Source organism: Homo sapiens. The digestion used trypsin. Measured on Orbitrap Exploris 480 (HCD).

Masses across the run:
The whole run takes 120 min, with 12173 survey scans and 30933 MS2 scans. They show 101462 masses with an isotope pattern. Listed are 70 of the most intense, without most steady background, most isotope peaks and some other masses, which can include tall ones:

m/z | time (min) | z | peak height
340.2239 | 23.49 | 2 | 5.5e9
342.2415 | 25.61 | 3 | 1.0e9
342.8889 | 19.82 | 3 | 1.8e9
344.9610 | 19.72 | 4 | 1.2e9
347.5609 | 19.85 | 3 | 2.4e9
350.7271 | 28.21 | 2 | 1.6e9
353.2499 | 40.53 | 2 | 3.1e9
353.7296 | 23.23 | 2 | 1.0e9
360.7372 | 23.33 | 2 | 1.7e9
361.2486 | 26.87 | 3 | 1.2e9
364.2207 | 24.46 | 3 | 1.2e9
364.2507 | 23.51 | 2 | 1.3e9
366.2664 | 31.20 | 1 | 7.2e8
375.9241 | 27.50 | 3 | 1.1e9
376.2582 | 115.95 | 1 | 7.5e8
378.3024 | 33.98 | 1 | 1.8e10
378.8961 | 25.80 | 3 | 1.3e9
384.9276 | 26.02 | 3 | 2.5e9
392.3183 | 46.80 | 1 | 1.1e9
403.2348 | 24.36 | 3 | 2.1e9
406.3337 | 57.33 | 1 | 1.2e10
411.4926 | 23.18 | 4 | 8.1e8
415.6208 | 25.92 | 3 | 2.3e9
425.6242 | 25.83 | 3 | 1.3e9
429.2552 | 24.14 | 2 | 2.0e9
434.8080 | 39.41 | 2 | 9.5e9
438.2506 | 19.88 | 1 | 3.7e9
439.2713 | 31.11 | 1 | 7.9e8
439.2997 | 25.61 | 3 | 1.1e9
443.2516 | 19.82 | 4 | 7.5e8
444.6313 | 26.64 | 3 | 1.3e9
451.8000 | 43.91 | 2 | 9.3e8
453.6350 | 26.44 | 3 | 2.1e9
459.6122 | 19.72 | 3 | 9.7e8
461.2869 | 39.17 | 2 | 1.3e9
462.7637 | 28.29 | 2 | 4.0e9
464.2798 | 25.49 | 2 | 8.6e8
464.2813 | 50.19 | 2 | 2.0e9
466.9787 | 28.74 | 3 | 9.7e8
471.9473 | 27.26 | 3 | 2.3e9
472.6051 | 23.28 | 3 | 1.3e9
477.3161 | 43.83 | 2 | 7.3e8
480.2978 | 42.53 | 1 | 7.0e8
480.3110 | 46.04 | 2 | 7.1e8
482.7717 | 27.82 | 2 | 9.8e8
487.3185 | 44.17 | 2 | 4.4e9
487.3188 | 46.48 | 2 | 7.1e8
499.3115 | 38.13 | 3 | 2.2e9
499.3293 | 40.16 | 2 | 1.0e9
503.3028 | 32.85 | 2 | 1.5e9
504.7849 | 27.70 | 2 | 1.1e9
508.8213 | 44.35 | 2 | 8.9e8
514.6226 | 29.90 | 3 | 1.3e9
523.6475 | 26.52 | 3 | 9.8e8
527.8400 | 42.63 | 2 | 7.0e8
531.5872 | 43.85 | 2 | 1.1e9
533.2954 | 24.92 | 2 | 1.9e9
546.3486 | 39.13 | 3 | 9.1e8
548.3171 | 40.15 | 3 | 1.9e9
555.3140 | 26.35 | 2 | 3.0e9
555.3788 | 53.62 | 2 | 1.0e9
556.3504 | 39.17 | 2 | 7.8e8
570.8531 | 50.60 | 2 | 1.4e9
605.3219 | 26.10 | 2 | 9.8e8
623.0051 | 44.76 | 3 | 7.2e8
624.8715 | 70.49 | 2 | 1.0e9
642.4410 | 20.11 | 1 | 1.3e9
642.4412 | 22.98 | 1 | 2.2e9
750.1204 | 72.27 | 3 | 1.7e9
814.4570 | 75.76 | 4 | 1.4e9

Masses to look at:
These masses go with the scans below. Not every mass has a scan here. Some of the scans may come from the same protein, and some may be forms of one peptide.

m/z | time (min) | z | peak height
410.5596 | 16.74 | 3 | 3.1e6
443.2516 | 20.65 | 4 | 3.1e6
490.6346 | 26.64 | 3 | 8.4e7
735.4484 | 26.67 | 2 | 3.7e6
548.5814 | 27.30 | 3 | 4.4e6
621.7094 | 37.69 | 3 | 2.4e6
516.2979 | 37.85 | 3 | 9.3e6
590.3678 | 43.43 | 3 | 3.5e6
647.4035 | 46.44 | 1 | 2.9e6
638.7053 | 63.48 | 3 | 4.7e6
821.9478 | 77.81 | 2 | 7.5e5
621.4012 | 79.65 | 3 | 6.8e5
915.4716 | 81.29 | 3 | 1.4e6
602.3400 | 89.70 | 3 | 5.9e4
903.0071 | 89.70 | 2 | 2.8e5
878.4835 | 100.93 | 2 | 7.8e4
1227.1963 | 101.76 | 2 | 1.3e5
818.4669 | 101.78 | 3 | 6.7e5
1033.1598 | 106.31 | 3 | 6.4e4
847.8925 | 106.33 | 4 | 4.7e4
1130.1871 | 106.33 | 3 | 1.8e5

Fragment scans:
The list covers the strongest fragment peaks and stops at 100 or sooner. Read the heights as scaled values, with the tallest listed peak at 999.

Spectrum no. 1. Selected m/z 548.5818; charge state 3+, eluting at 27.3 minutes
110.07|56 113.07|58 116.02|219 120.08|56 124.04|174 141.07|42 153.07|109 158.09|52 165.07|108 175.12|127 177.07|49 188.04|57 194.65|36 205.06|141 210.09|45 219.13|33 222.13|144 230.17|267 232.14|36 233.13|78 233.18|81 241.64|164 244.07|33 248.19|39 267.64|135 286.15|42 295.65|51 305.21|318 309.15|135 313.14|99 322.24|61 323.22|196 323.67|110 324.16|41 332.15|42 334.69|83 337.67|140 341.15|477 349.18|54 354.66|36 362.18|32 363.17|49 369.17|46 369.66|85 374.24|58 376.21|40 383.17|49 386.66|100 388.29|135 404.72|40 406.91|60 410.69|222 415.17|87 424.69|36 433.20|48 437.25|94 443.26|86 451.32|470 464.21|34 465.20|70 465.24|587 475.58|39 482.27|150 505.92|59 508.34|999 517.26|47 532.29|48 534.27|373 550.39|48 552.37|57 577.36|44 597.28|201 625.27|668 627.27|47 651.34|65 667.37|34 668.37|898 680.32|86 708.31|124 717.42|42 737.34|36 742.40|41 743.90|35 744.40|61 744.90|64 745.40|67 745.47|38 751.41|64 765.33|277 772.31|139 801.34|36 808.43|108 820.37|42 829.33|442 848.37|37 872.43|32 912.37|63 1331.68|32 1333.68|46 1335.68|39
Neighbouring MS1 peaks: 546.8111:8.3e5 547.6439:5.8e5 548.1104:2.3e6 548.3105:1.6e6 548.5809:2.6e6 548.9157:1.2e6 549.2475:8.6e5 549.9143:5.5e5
Best hit: [TMTpro]-C[Carbamidomethyl]C[Carbamidomethyl]M[Oxidation]GM[Oxidation]C[Carbamidomethyl]GK[TMTpro] (secure)
Protein: Antileukoproteinase (SLPI, P03973)
Fragment ions:
451.32	y1+ +K[TMTpro]
508.34	y2+ +G
668.37	y3+ +C[Carbamidomethyl]
334.69	y3++
872.43	y5+ +GM[Oxidation]
465.24	b1+ +[TMTpro]-C[Carbamidomethyl]
625.27	b2+ +C[Carbamidomethyl]
772.31	b3+ +M[Oxidation]
829.33	b4+ +G
651.34	y3-NH3+
751.41	y4-CH4SO+
808.43	y5-CH4SO+
708.31	b3-CH4SO+
765.33	b4-CH4SO+
912.37	b5-CH4SO+
437.25	a1+
597.28	a2+
801.34	a4+
305.21	whole tag

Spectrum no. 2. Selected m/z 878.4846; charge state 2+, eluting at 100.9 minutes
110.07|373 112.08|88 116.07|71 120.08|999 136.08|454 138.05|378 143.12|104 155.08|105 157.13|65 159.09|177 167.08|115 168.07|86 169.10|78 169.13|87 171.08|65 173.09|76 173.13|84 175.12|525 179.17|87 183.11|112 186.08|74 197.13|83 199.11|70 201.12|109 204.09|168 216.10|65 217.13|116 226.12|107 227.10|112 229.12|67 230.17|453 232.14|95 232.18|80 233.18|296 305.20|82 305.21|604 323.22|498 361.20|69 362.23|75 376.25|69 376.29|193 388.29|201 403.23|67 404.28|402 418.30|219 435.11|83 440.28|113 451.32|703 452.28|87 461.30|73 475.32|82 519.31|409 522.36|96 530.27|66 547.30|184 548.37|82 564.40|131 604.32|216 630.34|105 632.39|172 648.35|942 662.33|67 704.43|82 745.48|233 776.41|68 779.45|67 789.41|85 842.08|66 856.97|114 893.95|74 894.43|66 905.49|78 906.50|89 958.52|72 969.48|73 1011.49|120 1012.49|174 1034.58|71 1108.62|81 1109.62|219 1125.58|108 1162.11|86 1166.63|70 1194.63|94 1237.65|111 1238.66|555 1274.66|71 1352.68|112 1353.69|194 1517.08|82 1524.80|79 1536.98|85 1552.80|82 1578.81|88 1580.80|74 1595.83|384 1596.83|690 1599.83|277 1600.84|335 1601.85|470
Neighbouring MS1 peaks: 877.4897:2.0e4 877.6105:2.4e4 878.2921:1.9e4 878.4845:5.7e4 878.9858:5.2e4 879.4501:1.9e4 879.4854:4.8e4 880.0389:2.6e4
Best hit: [TMTpro]-VDLITFDTPFAGR (secure)
Protein: Biotinidase (BTD, P43251)
Fragment ions:
175.12	y1+ +R
232.14	y2+ +G
547.30	y5+ +PFA
648.35	y6+ +T
1011.49	y9+ +TFD
1237.65	y11+ +LI
1352.68	y12+ +D
404.28	b1+ +[TMTpro]-V
519.31	b2+ +D
632.39	b3+ +L
745.48	b4+ +I
1108.62	b7+ +TFD
530.27	y5-NH3+
630.34	y6-H2O+
376.29	a1+
120.08	F immonium
305.21	whole tag

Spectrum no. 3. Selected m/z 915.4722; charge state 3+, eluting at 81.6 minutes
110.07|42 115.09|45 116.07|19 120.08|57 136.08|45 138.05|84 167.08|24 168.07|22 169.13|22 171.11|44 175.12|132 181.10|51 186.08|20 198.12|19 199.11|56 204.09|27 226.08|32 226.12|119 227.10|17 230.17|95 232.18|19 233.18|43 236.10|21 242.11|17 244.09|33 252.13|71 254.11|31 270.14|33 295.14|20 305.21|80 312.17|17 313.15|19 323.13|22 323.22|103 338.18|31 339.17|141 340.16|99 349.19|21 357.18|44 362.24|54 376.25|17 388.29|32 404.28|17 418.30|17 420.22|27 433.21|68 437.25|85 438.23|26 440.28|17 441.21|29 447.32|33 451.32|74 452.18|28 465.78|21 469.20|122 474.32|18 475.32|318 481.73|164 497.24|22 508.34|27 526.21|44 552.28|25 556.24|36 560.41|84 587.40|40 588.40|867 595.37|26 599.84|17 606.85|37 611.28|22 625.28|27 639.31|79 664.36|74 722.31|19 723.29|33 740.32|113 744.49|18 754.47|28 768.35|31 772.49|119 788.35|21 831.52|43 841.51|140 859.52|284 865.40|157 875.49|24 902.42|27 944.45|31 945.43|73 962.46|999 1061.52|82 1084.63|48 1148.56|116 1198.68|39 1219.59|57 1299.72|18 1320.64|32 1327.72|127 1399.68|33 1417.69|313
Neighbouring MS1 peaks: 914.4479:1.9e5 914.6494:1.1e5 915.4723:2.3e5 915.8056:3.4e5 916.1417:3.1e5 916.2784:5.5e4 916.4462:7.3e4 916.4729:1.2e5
Best hit: [TMTpro]-GLIPSSPQNEPTASVPPESDVYR (secure)
Protein: Isoform 2 of PDZ and LIM domain protein 3 (PDLIM3, Q53GG5-2)
Fragment ions:
175.12	y1+ +R
338.18	y2+ +Y
437.25	y3+ +V
552.28	y4+ +D
639.31	y5+ +S
768.35	y6+ +E
865.40	y7+ +P
433.21	y7++
962.46	y8+ +P
481.73	y8++
1061.52	y9+ +V
1148.56	y10+ +S
1219.59	y11+ +A
1320.64	y12+ +T
1417.69	y13+ +P
362.24	b1+ +[TMTpro]-G
475.32	b2+ +L
588.40	b3+ +I
772.49	b5+ +PS
859.52	b6+ +S
1084.63	b8+ +PQ
1198.68	b9+ +N
1327.72	b10+ +E
420.22	y3-NH3+
944.45	y8-H2O+
945.43	y8-NH3+
1399.68	y13-H2O+
754.47	b5-H2O+
841.51	b6-H2O+
447.32	a2+
560.41	a3+
744.49	a5+
831.52	a6+
1299.72	a10+
171.11	int. PT-CO
181.10	int. PT-H2O
198.12	int. PQ-CO
199.11	int. PT
226.08	int. NE-H2O
226.12	int. PQ
227.10	int. EP
244.09	int. NE
252.13	int. PTA-H2O
270.14	int. PTA
295.14	int. SPQ-H2O
313.15	int. SPQ
340.16	int. PQN
357.18	int. PTAS
469.20	int. PQNE
497.24	int. PSSPQ
526.21	int. PPESD
611.28	int. PSSPQN
625.28	int. PPESDV
136.08	Y immonium
305.21	whole tag

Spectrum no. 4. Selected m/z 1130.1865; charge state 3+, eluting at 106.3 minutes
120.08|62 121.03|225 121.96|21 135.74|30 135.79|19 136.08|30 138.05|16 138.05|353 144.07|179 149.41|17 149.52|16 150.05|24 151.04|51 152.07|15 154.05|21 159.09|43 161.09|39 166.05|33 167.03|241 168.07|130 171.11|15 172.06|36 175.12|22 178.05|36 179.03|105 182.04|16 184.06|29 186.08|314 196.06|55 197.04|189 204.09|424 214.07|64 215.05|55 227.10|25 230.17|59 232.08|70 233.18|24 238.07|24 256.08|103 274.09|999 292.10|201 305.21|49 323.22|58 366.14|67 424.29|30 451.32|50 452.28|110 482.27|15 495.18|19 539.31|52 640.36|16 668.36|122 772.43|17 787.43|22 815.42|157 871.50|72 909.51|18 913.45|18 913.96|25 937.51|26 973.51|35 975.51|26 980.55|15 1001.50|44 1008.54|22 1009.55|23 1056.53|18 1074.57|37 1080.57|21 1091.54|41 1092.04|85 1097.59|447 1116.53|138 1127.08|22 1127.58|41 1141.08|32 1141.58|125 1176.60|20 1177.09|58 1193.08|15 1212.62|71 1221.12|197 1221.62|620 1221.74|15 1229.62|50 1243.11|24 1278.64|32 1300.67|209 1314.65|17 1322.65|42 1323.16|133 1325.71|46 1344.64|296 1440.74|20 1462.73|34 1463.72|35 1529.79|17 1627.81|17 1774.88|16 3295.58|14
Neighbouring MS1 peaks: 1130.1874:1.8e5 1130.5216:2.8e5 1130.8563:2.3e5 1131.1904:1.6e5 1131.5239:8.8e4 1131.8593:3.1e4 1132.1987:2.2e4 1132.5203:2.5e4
Best hit: [TMTpro]-FSEFWDLDPEVRPTSAVAA + O-linked sugar of composition HexNAc1Hex1NeuAc2 (+947.323 Da) (site open) (probable)
Protein: Apolipoprotein C-III (APOC3, P02656)
Fragment ions:
161.09	y2+ +AA
772.43	y8+
871.50	y9+ +V
1097.59	y11+ +PE
1212.62	y12+ +D
1325.71	y13+ +L
1440.74	y14+ +D
452.28	b1+ +[TMTpro]-F
539.31	b2+ +S
668.36	b3+ +E
815.42	b4+ +F
1001.50	b5+ +W
1116.53	b6+ +D
1229.62	b7+ +L
1344.64	b8+ +D
913.45	b12++
1091.54	b16++
1141.08	b17++ +V
1176.60	b18++ +A
1080.57	y11-NH3+
424.29	a1+
640.36	a3+
787.43	a4+
973.51	a5+
138.05	HexNAc fragment oxonium
144.07	HexNAc fragment oxonium
168.07	HexNAc-2H2O oxonium
186.08	HexNAc-H2O oxonium
204.09	HexNAc oxonium
274.09	NeuAc-H2O oxonium
292.10	NeuAc oxonium
366.14	HexHexNAc oxonium
1221.12	Y0++
1322.65	Y1++
171.11	int. AV
227.10	int. PE
482.27	int. PEVR
120.08	F immonium
159.09	W immonium
305.21	whole tag
913.96	b12++ isotope
1092.04	b16++ isotope

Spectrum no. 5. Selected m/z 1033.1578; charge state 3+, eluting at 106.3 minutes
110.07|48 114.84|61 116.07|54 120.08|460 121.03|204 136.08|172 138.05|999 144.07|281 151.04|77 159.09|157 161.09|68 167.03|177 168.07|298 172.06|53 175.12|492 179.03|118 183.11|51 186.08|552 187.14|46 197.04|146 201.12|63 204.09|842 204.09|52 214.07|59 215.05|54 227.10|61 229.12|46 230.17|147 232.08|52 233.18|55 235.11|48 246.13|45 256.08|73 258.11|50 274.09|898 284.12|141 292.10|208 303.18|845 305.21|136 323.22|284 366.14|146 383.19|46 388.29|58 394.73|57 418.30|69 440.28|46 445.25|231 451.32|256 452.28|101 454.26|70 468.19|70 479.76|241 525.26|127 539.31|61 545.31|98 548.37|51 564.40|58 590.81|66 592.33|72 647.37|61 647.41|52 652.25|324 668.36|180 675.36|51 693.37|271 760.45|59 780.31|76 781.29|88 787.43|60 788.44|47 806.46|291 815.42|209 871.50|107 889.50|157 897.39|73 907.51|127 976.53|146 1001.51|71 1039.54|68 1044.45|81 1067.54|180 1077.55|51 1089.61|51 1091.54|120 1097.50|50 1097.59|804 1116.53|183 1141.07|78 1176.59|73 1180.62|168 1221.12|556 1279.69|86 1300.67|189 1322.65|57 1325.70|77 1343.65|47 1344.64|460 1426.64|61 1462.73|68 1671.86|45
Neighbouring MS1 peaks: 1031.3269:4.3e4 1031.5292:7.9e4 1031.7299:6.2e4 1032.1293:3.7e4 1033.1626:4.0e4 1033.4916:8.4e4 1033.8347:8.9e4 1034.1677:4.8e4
Best hit: [TMTpro]-FSEFWDLDPEVRPTSAVAA with O-linked sugar of composition HexNAc1Hex1NeuAc1 (+656.228 Da) (unlocalised) (probable)
Protein: Apolipoprotein C-III (APOC3, P02656)
Fragment ions:
161.09	y2+ +AA
871.50	y9+
1097.59	y11+ +PE
1325.70	y13+ +LD
452.28	b1+ +[TMTpro]-F
539.31	b2+ +S
668.36	b3+ +E
815.42	b4+ +F
1001.51	b5+ +W
1116.53	b6+ +D
1344.64	b8+ +LD
1091.54	b16++
1141.07	b17++ +V
1176.59	b18++ +A
787.43	a4+
138.05	HexNAc fragment oxonium
144.07	HexNAc fragment oxonium
168.07	HexNAc-2H2O oxonium
186.08	HexNAc-H2O oxonium
204.09	HexNAc oxonium
274.09	NeuAc-H2O oxonium
292.10	NeuAc oxonium
366.14	HexHexNAc oxonium
1221.12	Y0++
1322.65	Y1++
201.12	int. DL-CO
227.10	int. PE
229.12	int. DL
120.08	F immonium
159.09	W immonium
305.21	whole tag

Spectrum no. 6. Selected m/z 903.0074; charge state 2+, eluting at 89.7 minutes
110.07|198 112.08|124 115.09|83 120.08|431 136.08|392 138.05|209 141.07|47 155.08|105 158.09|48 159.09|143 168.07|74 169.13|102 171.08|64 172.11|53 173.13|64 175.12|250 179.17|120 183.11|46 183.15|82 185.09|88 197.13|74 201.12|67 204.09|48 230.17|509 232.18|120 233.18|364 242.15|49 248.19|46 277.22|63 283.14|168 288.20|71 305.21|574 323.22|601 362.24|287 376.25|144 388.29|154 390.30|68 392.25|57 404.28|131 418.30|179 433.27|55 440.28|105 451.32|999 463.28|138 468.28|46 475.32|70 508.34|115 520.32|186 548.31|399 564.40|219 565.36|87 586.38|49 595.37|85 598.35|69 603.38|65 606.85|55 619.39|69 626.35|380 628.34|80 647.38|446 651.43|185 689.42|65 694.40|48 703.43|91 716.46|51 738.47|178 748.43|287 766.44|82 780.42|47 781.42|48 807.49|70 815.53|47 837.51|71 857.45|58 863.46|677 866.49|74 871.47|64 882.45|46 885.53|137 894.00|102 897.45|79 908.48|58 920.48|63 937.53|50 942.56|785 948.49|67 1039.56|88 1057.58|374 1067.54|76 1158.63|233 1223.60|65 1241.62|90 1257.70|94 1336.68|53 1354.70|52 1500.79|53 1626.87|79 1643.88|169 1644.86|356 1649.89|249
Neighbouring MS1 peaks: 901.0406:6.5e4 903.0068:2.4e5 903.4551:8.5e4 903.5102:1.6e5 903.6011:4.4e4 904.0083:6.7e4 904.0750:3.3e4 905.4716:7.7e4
Best hit: [TMTpro]-GWVTDGFSSLK[TMTpro] (secure)
Protein: Apolipoprotein C-III (APOC3, P02656)
Fragment ions:
451.32	y1+ +K[TMTpro]
564.40	y2+ +L
651.43	y3+ +S
738.47	y4+ +S
885.53	y5+ +F
942.56	y6+ +G
1057.58	y7+ +D
1158.63	y8+ +T
1257.70	y9+ +V
362.24	b1+ +[TMTpro]-G
548.31	b2+ +W
647.38	b3+ +V
748.43	b4+ +T
863.46	b5+ +D
920.48	b6+ +G
1067.54	b7+ +F
1241.62	b9+ +SS
1354.70	b10+ +L
1223.60	b9-H2O+
1336.68	b10-H2O+
520.32	a2+
619.39	a3+
894.00	precursor-H2O++
173.13	int. VT-CO
183.11	int. VT-H2O
201.12	int. VT
120.08	F immonium
159.09	W immonium
305.21	whole tag

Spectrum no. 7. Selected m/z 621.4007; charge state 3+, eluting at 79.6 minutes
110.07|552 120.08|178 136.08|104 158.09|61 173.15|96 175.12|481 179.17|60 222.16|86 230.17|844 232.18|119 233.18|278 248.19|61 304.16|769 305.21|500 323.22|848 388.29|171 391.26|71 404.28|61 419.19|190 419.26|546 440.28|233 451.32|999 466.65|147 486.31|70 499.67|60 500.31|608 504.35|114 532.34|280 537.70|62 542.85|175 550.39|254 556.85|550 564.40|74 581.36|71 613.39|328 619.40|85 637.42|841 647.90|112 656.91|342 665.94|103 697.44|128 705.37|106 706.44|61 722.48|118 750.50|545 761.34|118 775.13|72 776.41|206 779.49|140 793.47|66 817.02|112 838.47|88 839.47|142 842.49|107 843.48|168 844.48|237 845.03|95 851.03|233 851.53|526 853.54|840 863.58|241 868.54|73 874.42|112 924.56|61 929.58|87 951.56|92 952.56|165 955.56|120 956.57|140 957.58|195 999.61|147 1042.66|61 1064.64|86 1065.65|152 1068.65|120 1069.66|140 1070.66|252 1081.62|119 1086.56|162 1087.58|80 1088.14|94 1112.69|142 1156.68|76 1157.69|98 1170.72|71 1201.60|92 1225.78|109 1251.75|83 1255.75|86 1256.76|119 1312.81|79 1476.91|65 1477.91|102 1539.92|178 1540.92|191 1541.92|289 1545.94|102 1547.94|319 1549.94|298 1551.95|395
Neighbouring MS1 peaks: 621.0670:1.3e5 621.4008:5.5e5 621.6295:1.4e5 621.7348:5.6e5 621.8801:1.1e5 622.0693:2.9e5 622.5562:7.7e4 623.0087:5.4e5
Best hit: [TMTpro]-M[Dioxidation]VK[TMTpro]IVTVK[TMTpro] (favoured)
Protein: Phosphoglucomutase-1 (PGM1, P36871), if the peptide is right
Fragment ions:
451.32	y1+ +K[TMTpro]
550.39	y2+ +V
750.50	y4+ +VT
863.58	y5+ +I
999.61	b3+ +[TMTpro]-M[Dioxidation]VK[TMTpro]
500.31	b3++
1112.69	b4+ +I
556.85	b4++
1312.81	b6+ +VT
656.91	b6++
706.44	b7++ +V
647.90	b6-H2O++
697.44	b7-H2O++
305.21	whole tag

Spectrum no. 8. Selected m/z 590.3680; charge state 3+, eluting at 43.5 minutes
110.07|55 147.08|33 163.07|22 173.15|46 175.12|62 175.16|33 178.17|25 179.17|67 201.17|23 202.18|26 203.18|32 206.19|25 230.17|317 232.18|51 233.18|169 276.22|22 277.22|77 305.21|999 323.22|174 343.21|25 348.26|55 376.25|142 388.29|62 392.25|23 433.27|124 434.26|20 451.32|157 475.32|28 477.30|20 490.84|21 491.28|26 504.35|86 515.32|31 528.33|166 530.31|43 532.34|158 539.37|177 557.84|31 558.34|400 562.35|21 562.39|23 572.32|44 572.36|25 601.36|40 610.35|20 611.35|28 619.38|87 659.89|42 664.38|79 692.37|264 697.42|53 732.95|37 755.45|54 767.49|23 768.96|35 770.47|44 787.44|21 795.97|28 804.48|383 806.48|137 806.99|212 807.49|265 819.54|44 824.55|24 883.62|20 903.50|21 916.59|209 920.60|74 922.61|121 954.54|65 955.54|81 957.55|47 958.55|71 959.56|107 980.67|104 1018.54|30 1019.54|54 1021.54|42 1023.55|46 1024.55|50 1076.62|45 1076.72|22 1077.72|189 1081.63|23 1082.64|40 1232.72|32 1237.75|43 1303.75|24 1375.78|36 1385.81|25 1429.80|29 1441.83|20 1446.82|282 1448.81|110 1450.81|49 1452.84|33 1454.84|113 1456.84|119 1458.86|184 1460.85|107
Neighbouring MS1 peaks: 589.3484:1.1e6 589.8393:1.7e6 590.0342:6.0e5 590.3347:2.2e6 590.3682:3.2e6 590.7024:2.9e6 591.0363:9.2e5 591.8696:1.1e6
Best hit: [TMTpro]-AGVC[Carbamidomethyl]PPK[TMTpro]K[TMTpro] (secure)
Protein: Antileukoproteinase (SLPI, P03973)
Fragment ions:
451.32	y1+ +K[TMTpro]
883.62	y2+ +K[TMTpro]
980.67	y3+ +P
490.84	y3++
1077.72	y4+ +P
539.37	y4++
1237.75	y5+ +C[Carbamidomethyl]
619.38	y5++
697.42	y7++ +GV
376.25	b1+ +[TMTpro]-A
433.27	b2+ +G
532.34	b3+ +V
692.37	b4+ +C[Carbamidomethyl]
659.89	b7++ +PPK[TMTpro]
348.26	a1+
504.35	a3+
664.38	a4+
305.21	whole tag

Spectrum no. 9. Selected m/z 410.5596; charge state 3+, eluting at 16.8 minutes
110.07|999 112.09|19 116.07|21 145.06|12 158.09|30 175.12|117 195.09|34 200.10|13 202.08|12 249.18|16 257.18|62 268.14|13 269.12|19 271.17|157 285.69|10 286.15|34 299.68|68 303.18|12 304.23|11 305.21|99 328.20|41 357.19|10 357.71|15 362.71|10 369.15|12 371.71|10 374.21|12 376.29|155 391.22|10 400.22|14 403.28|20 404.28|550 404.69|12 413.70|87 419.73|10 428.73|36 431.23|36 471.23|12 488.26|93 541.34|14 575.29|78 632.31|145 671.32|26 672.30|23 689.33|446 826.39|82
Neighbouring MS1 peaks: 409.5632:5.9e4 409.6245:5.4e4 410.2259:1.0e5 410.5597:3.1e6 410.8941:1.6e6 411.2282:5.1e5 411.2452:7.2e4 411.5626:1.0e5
Best hit: [TMTpro]-VHGGSGGAQR (secure)
Protein: Isoform 2 of PDZ and LIM domain protein 3 (PDLIM3, Q53GG5-2) (or a close relative)
Fragment ions:
175.12	y1+ +R
303.18	y2+ +Q
374.21	y3+ +A
431.23	y4+ +G
488.26	y5+ +G
575.29	y6+ +S
632.31	y7+ +G
689.33	y8+ +G
826.39	y9+ +H
413.70	y9++
404.28	b1+ +[TMTpro]-V
541.34	b2+ +H
271.17	b2++
299.68	b3++ +G
328.20	b4++ +G
371.71	b5++ +S
400.22	b6++ +G
428.73	b7++ +G
158.09	y1-NH3+
286.15	y2-NH3+
357.19	y3-NH3+
471.23	y5-NH3+
671.32	y8-H2O+
672.30	y8-NH3+
404.69	y9-H2O++
362.71	b5-H2O++
391.22	b6-H2O++
419.73	b7-H2O++
376.29	a1+
145.06	int. GS
195.09	int. HG
200.10	int. AQ
202.08	int. GGS
110.07	H immonium
112.09	R-NH3 immonium
305.21	whole tag

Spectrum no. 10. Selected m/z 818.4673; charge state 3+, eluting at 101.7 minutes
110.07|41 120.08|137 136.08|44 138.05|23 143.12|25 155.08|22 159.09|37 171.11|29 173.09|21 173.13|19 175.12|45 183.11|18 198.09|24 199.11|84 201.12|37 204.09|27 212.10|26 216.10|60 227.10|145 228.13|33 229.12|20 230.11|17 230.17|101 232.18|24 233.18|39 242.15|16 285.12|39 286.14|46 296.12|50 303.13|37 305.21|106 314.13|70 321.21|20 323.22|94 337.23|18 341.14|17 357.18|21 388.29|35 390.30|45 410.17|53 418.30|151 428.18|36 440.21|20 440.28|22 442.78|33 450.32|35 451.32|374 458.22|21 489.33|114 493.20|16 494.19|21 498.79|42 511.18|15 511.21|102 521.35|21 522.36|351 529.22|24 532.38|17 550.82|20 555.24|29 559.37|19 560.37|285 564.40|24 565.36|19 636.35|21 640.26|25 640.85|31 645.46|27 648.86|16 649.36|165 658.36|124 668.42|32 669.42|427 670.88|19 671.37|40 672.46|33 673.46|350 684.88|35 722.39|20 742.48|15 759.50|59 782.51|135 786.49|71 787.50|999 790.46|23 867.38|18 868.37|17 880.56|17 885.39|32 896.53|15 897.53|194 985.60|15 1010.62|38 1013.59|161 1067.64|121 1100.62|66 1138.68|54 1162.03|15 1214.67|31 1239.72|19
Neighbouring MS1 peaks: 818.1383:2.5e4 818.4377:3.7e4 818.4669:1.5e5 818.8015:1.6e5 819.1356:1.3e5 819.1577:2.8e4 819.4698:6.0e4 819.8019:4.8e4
Best hit: [TMTpro]-LAALNPESNTAGLDIFAK[TMTpro] (secure)
Protein: Chloride intracellular channel protein 1 (CLIC1, O00299)
Fragment ions:
451.32	y1+ +K[TMTpro]
522.36	y2+ +A
669.42	y3+ +F
782.51	y4+ +I
897.53	y5+ +D
1010.62	y6+ +L
1067.64	y7+ +G
1138.68	y8+ +A
1239.72	y9+ +T
418.30	b1+ +[TMTpro]-L
489.33	b2+ +A
560.37	b3+ +A
673.46	b4+ +L
787.50	b5+ +N
1013.59	b7+ +PE
1100.62	b8+ +S
1214.67	b9+ +N
390.30	a1+
532.38	a3+
645.46	a4+
759.50	a5+
985.60	a7+
143.12	int. GL-CO
155.08	int. TA-H2O
171.11	int. GL
173.09	int. TA
198.09	int. NT-H2O
199.11	int. PE-CO
201.12	int. LD-CO
212.10	int. NP
216.10	int. NT
227.10	int. PE
228.13	int. LN
229.12	int. LD
230.11	int. TAG
242.15	int. AGL
285.12	int. SNT-H2O
286.14	int. GLD
296.12	int. PES-H2O
303.13	int. SNT
314.13	int. PES
341.14	int. NPE
357.18	int. AGLD
428.18	int. NPES
529.22	int. PESNT
120.08	F immonium
305.21	whole tag

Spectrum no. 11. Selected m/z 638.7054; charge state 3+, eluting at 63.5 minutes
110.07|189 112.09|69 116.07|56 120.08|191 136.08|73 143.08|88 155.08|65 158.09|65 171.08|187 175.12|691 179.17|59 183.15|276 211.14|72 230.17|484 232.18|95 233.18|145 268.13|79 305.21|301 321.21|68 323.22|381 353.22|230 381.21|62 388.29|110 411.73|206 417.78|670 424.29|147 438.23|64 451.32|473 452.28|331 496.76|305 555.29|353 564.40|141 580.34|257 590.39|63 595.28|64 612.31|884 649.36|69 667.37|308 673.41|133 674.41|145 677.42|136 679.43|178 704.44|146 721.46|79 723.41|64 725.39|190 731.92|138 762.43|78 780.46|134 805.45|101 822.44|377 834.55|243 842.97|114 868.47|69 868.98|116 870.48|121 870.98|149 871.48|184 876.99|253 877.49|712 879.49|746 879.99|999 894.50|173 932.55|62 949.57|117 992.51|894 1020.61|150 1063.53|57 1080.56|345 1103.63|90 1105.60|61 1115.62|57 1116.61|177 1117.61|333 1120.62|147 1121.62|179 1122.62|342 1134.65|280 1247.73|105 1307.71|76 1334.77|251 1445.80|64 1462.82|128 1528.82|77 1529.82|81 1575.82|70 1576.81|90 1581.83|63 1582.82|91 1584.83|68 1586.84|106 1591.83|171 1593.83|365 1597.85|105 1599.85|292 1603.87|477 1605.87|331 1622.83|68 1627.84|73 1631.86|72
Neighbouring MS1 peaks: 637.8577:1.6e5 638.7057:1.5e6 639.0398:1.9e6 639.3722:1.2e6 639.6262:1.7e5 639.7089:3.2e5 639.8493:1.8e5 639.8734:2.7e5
Best hit: [TMTpro]-FQSLNADINK[TMTpro]R (secure)
Protein: Leukocyte elastase inhibitor (SERPINB1, P30740)
Fragment ions:
175.12	y1+ +R
721.46	y3+ +NK[TMTpro]
834.55	y4+ +I
417.78	y4++
949.57	y5+ +D
1020.61	y6+ +A
1134.65	y7+ +N
1247.73	y8+ +L
1334.77	y9+ +S
1462.82	y10+ +Q
731.92	y10++
452.28	b1+ +[TMTpro]-F
580.34	b2+ +Q
667.37	b3+ +S
780.46	b4+ +L
894.50	b5+ +N
1080.56	b7+ +AD
158.09	y1-NH3+
590.39	y2-NH3+
704.44	y3-NH3+
932.55	y5-NH3+
1445.80	y10-NH3+
723.41	y10-NH3++
649.36	b3-H2O+
1063.53	b7-NH3+
424.29	a1+
112.09	R-NH3 immonium
120.08	F immonium
305.21	whole tag

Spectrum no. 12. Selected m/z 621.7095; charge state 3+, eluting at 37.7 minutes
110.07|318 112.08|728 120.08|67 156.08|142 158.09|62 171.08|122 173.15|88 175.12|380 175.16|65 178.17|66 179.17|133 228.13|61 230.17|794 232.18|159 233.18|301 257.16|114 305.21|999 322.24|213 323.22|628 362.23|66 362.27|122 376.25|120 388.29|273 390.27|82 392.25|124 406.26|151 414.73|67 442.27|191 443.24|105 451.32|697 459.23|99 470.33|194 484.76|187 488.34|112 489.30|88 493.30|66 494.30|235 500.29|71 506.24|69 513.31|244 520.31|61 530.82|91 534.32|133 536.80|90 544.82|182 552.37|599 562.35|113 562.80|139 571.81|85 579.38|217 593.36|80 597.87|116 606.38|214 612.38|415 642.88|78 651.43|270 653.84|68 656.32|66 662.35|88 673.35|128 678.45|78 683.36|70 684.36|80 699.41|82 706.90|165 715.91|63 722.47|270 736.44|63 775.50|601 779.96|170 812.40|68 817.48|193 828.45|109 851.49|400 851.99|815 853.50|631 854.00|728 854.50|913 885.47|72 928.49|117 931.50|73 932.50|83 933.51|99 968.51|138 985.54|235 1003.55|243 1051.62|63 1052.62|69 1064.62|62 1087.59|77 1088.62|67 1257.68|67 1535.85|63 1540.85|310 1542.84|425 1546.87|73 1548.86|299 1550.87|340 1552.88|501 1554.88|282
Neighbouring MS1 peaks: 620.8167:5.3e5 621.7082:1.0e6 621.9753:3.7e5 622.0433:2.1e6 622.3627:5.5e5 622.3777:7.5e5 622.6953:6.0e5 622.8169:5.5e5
Best hit: [TMTpro]-STM[Dioxidation]K[TMTpro]PVQK[TMTpro] (uncertain)
Protein: Endoplasmic reticulum chaperone BiP (HSPA5, P11021), if the peptide is right
Fragment ions:
451.32	y1+ +K[TMTpro]
579.38	y2+ +Q
678.45	y3+ +V
775.50	y4+ +P
736.44	y7++ +TM[Dioxidation]K[TMTpro]
392.25	b1+ +[TMTpro]-S
493.30	b2+ +T
656.32	b3+ +M[Dioxidation]
1088.62	b4+ +K[TMTpro]
544.82	b4++
642.88	b6++ +PV
706.90	b7++ +Q
562.35	y2-NH3+
305.21	whole tag

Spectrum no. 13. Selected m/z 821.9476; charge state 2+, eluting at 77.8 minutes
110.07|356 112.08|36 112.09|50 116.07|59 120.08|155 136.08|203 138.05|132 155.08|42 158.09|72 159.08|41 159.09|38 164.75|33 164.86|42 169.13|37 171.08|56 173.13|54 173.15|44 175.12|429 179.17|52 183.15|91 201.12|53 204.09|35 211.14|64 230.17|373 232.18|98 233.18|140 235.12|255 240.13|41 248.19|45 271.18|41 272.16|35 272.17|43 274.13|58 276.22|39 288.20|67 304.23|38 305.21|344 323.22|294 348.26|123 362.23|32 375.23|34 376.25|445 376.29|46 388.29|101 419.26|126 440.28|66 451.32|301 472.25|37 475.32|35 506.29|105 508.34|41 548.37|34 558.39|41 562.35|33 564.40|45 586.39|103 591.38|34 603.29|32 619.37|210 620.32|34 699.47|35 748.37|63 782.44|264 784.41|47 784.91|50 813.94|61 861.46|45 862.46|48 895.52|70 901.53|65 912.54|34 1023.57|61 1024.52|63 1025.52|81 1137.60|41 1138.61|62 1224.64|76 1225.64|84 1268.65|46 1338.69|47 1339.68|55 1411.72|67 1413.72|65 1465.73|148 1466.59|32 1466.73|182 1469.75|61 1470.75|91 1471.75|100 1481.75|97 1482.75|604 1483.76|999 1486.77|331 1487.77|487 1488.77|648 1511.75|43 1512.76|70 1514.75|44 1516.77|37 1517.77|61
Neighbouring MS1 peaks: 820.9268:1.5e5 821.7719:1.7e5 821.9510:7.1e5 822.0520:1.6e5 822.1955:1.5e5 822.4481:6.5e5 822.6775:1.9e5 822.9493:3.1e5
Best hit: [TMTpro]-NSLYLQMNSLR (secure)
Protein: Immunoglobulin heavy variable 3-43D (IGHV3-43D, P0DP04) (or a close relative)
Fragment ions:
175.12	y1+ +R
288.20	y2+ +L
375.23	y3+ +S
620.32	y5+ +MN
748.37	y6+ +Q
861.46	y7+ +L
1024.52	y8+ +Y
1137.60	y9+ +L
1224.64	y10+ +S
419.26	b1+ +[TMTpro]-N
506.29	b2+ +S
619.37	b3+ +L
782.44	b4+ +Y
895.52	b5+ +L
1023.57	b6+ +Q
1268.65	b8+ +MN
158.09	y1-NH3+
271.18	y2-NH3+
472.25	y4-NH3+
603.29	y5-NH3+
591.38	a3+
112.09	R-NH3 immonium
136.08	Y immonium
305.21	whole tag
862.46	y7+ isotope
1025.52	y8+ isotope
1225.64	y10+ isotope

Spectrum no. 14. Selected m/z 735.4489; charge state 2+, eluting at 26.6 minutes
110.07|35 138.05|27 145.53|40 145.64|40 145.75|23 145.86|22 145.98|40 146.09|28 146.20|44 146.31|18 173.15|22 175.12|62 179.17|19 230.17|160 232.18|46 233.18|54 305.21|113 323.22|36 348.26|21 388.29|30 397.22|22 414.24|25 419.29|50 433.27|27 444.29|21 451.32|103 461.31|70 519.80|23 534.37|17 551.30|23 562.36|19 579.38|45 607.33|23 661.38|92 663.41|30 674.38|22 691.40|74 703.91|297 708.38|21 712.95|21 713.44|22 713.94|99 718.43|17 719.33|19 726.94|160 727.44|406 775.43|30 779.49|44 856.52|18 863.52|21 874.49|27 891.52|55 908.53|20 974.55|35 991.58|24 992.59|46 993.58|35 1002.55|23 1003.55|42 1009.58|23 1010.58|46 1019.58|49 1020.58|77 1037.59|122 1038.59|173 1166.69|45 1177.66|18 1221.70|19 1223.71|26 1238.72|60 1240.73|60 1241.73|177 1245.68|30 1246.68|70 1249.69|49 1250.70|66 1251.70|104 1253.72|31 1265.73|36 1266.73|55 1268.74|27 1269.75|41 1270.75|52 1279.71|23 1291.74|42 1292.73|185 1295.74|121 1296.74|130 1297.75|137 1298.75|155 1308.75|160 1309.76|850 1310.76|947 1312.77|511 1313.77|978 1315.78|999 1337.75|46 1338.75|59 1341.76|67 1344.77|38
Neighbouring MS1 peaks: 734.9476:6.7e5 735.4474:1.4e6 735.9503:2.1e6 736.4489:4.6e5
Best hit: [TMTpro]-RTETVQK[TMTpro] (probable)
Protein: Chloride intracellular channel protein 1 (CLIC1, O00299)
Fragment ions:
451.32	y1+ +K[TMTpro]
579.38	y2+ +Q
779.49	y4+ +TV
908.53	y5+ +E
1009.58	y6+ +T
461.31	b1+ +[TMTpro]-R
562.36	b2+ +T
691.40	b3+ +E
891.52	b5+ +TV
1019.58	b6+ +Q
991.58	y6-H2O+
674.38	b3-NH3+
775.43	b4-NH3+
874.49	b5-NH3+
1002.55	b6-NH3+
534.37	a2+
663.41	a3+
863.52	a5+
726.94	precursor-NH3++
305.21	whole tag

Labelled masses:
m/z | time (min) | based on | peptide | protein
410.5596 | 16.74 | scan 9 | [TMTpro]-VHGGSGGAQR | PDLIM3 (or a close relative)
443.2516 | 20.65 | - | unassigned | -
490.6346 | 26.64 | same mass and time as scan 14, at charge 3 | [TMTpro]-RTETVQK[TMTpro] | CLIC1
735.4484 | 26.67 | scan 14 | [TMTpro]-RTETVQK[TMTpro] | CLIC1
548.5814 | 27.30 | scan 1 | [TMTpro]-C[Carbamidomethyl]C[Carbamidomethyl]M[Oxidation]GM[Oxidation]C[Carbamidomethyl]GK[TMTpro] | SLPI
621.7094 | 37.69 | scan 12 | [TMTpro]-STM[Dioxidation]K[TMTpro]PVQK[TMTpro] (only a guess) | HSPA5, if the peptide is right
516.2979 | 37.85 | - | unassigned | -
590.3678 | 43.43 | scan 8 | [TMTpro]-AGVC[Carbamidomethyl]PPK[TMTpro]K[TMTpro] | SLPI
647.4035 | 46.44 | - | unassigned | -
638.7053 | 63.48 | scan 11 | [TMTpro]-FQSLNADINK[TMTpro]R | SERPINB1
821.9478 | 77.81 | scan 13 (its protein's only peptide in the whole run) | [TMTpro]-NSLYLQMNSLR | IGHV3-43D (or a close relative) (rests on one peptide)
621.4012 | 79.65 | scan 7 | [TMTpro]-M[Dioxidation]VK[TMTpro]IVTVK[TMTpro] (uncertain) | PGM1, if the peptide is right
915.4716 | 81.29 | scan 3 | [TMTpro]-GLIPSSPQNEPTASVPPESDVYR | PDLIM3
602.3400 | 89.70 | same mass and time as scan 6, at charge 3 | [TMTpro]-GWVTDGFSSLK[TMTpro] | APOC3
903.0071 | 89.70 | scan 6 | [TMTpro]-GWVTDGFSSLK[TMTpro] | APOC3
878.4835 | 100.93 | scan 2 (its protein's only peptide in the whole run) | [TMTpro]-VDLITFDTPFAGR | BTD (rests on one peptide)
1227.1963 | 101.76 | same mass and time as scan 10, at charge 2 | [TMTpro]-LAALNPESNTAGLDIFAK[TMTpro] | CLIC1
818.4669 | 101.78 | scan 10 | [TMTpro]-LAALNPESNTAGLDIFAK[TMTpro] | CLIC1
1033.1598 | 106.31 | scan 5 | [TMTpro]-FSEFWDLDPEVRPTSAVAA and O-linked sugar of composition HexNAc1Hex1NeuAc1 (+656.228 Da), position not fixed by the fragments | APOC3
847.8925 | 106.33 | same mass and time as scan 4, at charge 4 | [TMTpro]-FSEFWDLDPEVRPTSAVAA with O-linked sugar of composition HexNAc1Hex1NeuAc2 (+947.323 Da); the site is not settled | APOC3
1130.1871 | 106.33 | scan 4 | [TMTpro]-FSEFWDLDPEVRPTSAVAA and O-linked sugar of composition HexNAc1Hex1NeuAc2 (+947.323 Da), position not fixed by the fragments | APOC3

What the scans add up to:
- Scans 1 and 8: 2 peptides of Antileukoproteinase (SLPI, P03973). These scans cover residues 32-39 and 117-124 of its 132 residues.
- Scans 3 and 9: 2 peptides of Isoform 2 of PDZ and LIM domain protein 3 (PDLIM3, Q53GG5-2). These scans cover residues 165-187 and 233-242 of its 316 residues. 1 of the peptides could also come from a close relative.
- Scans 4, 5 and 6: 2 peptides of Apolipoprotein C-III (APOC3, P02656). These scans cover residues 61-71 and 81-99 of its 99 residues.
- Scans 10 and 14: 2 peptides of Chloride intracellular channel protein 1 (CLIC1, O00299). These scans cover residues 51-57 and 96-113 of its 241 residues.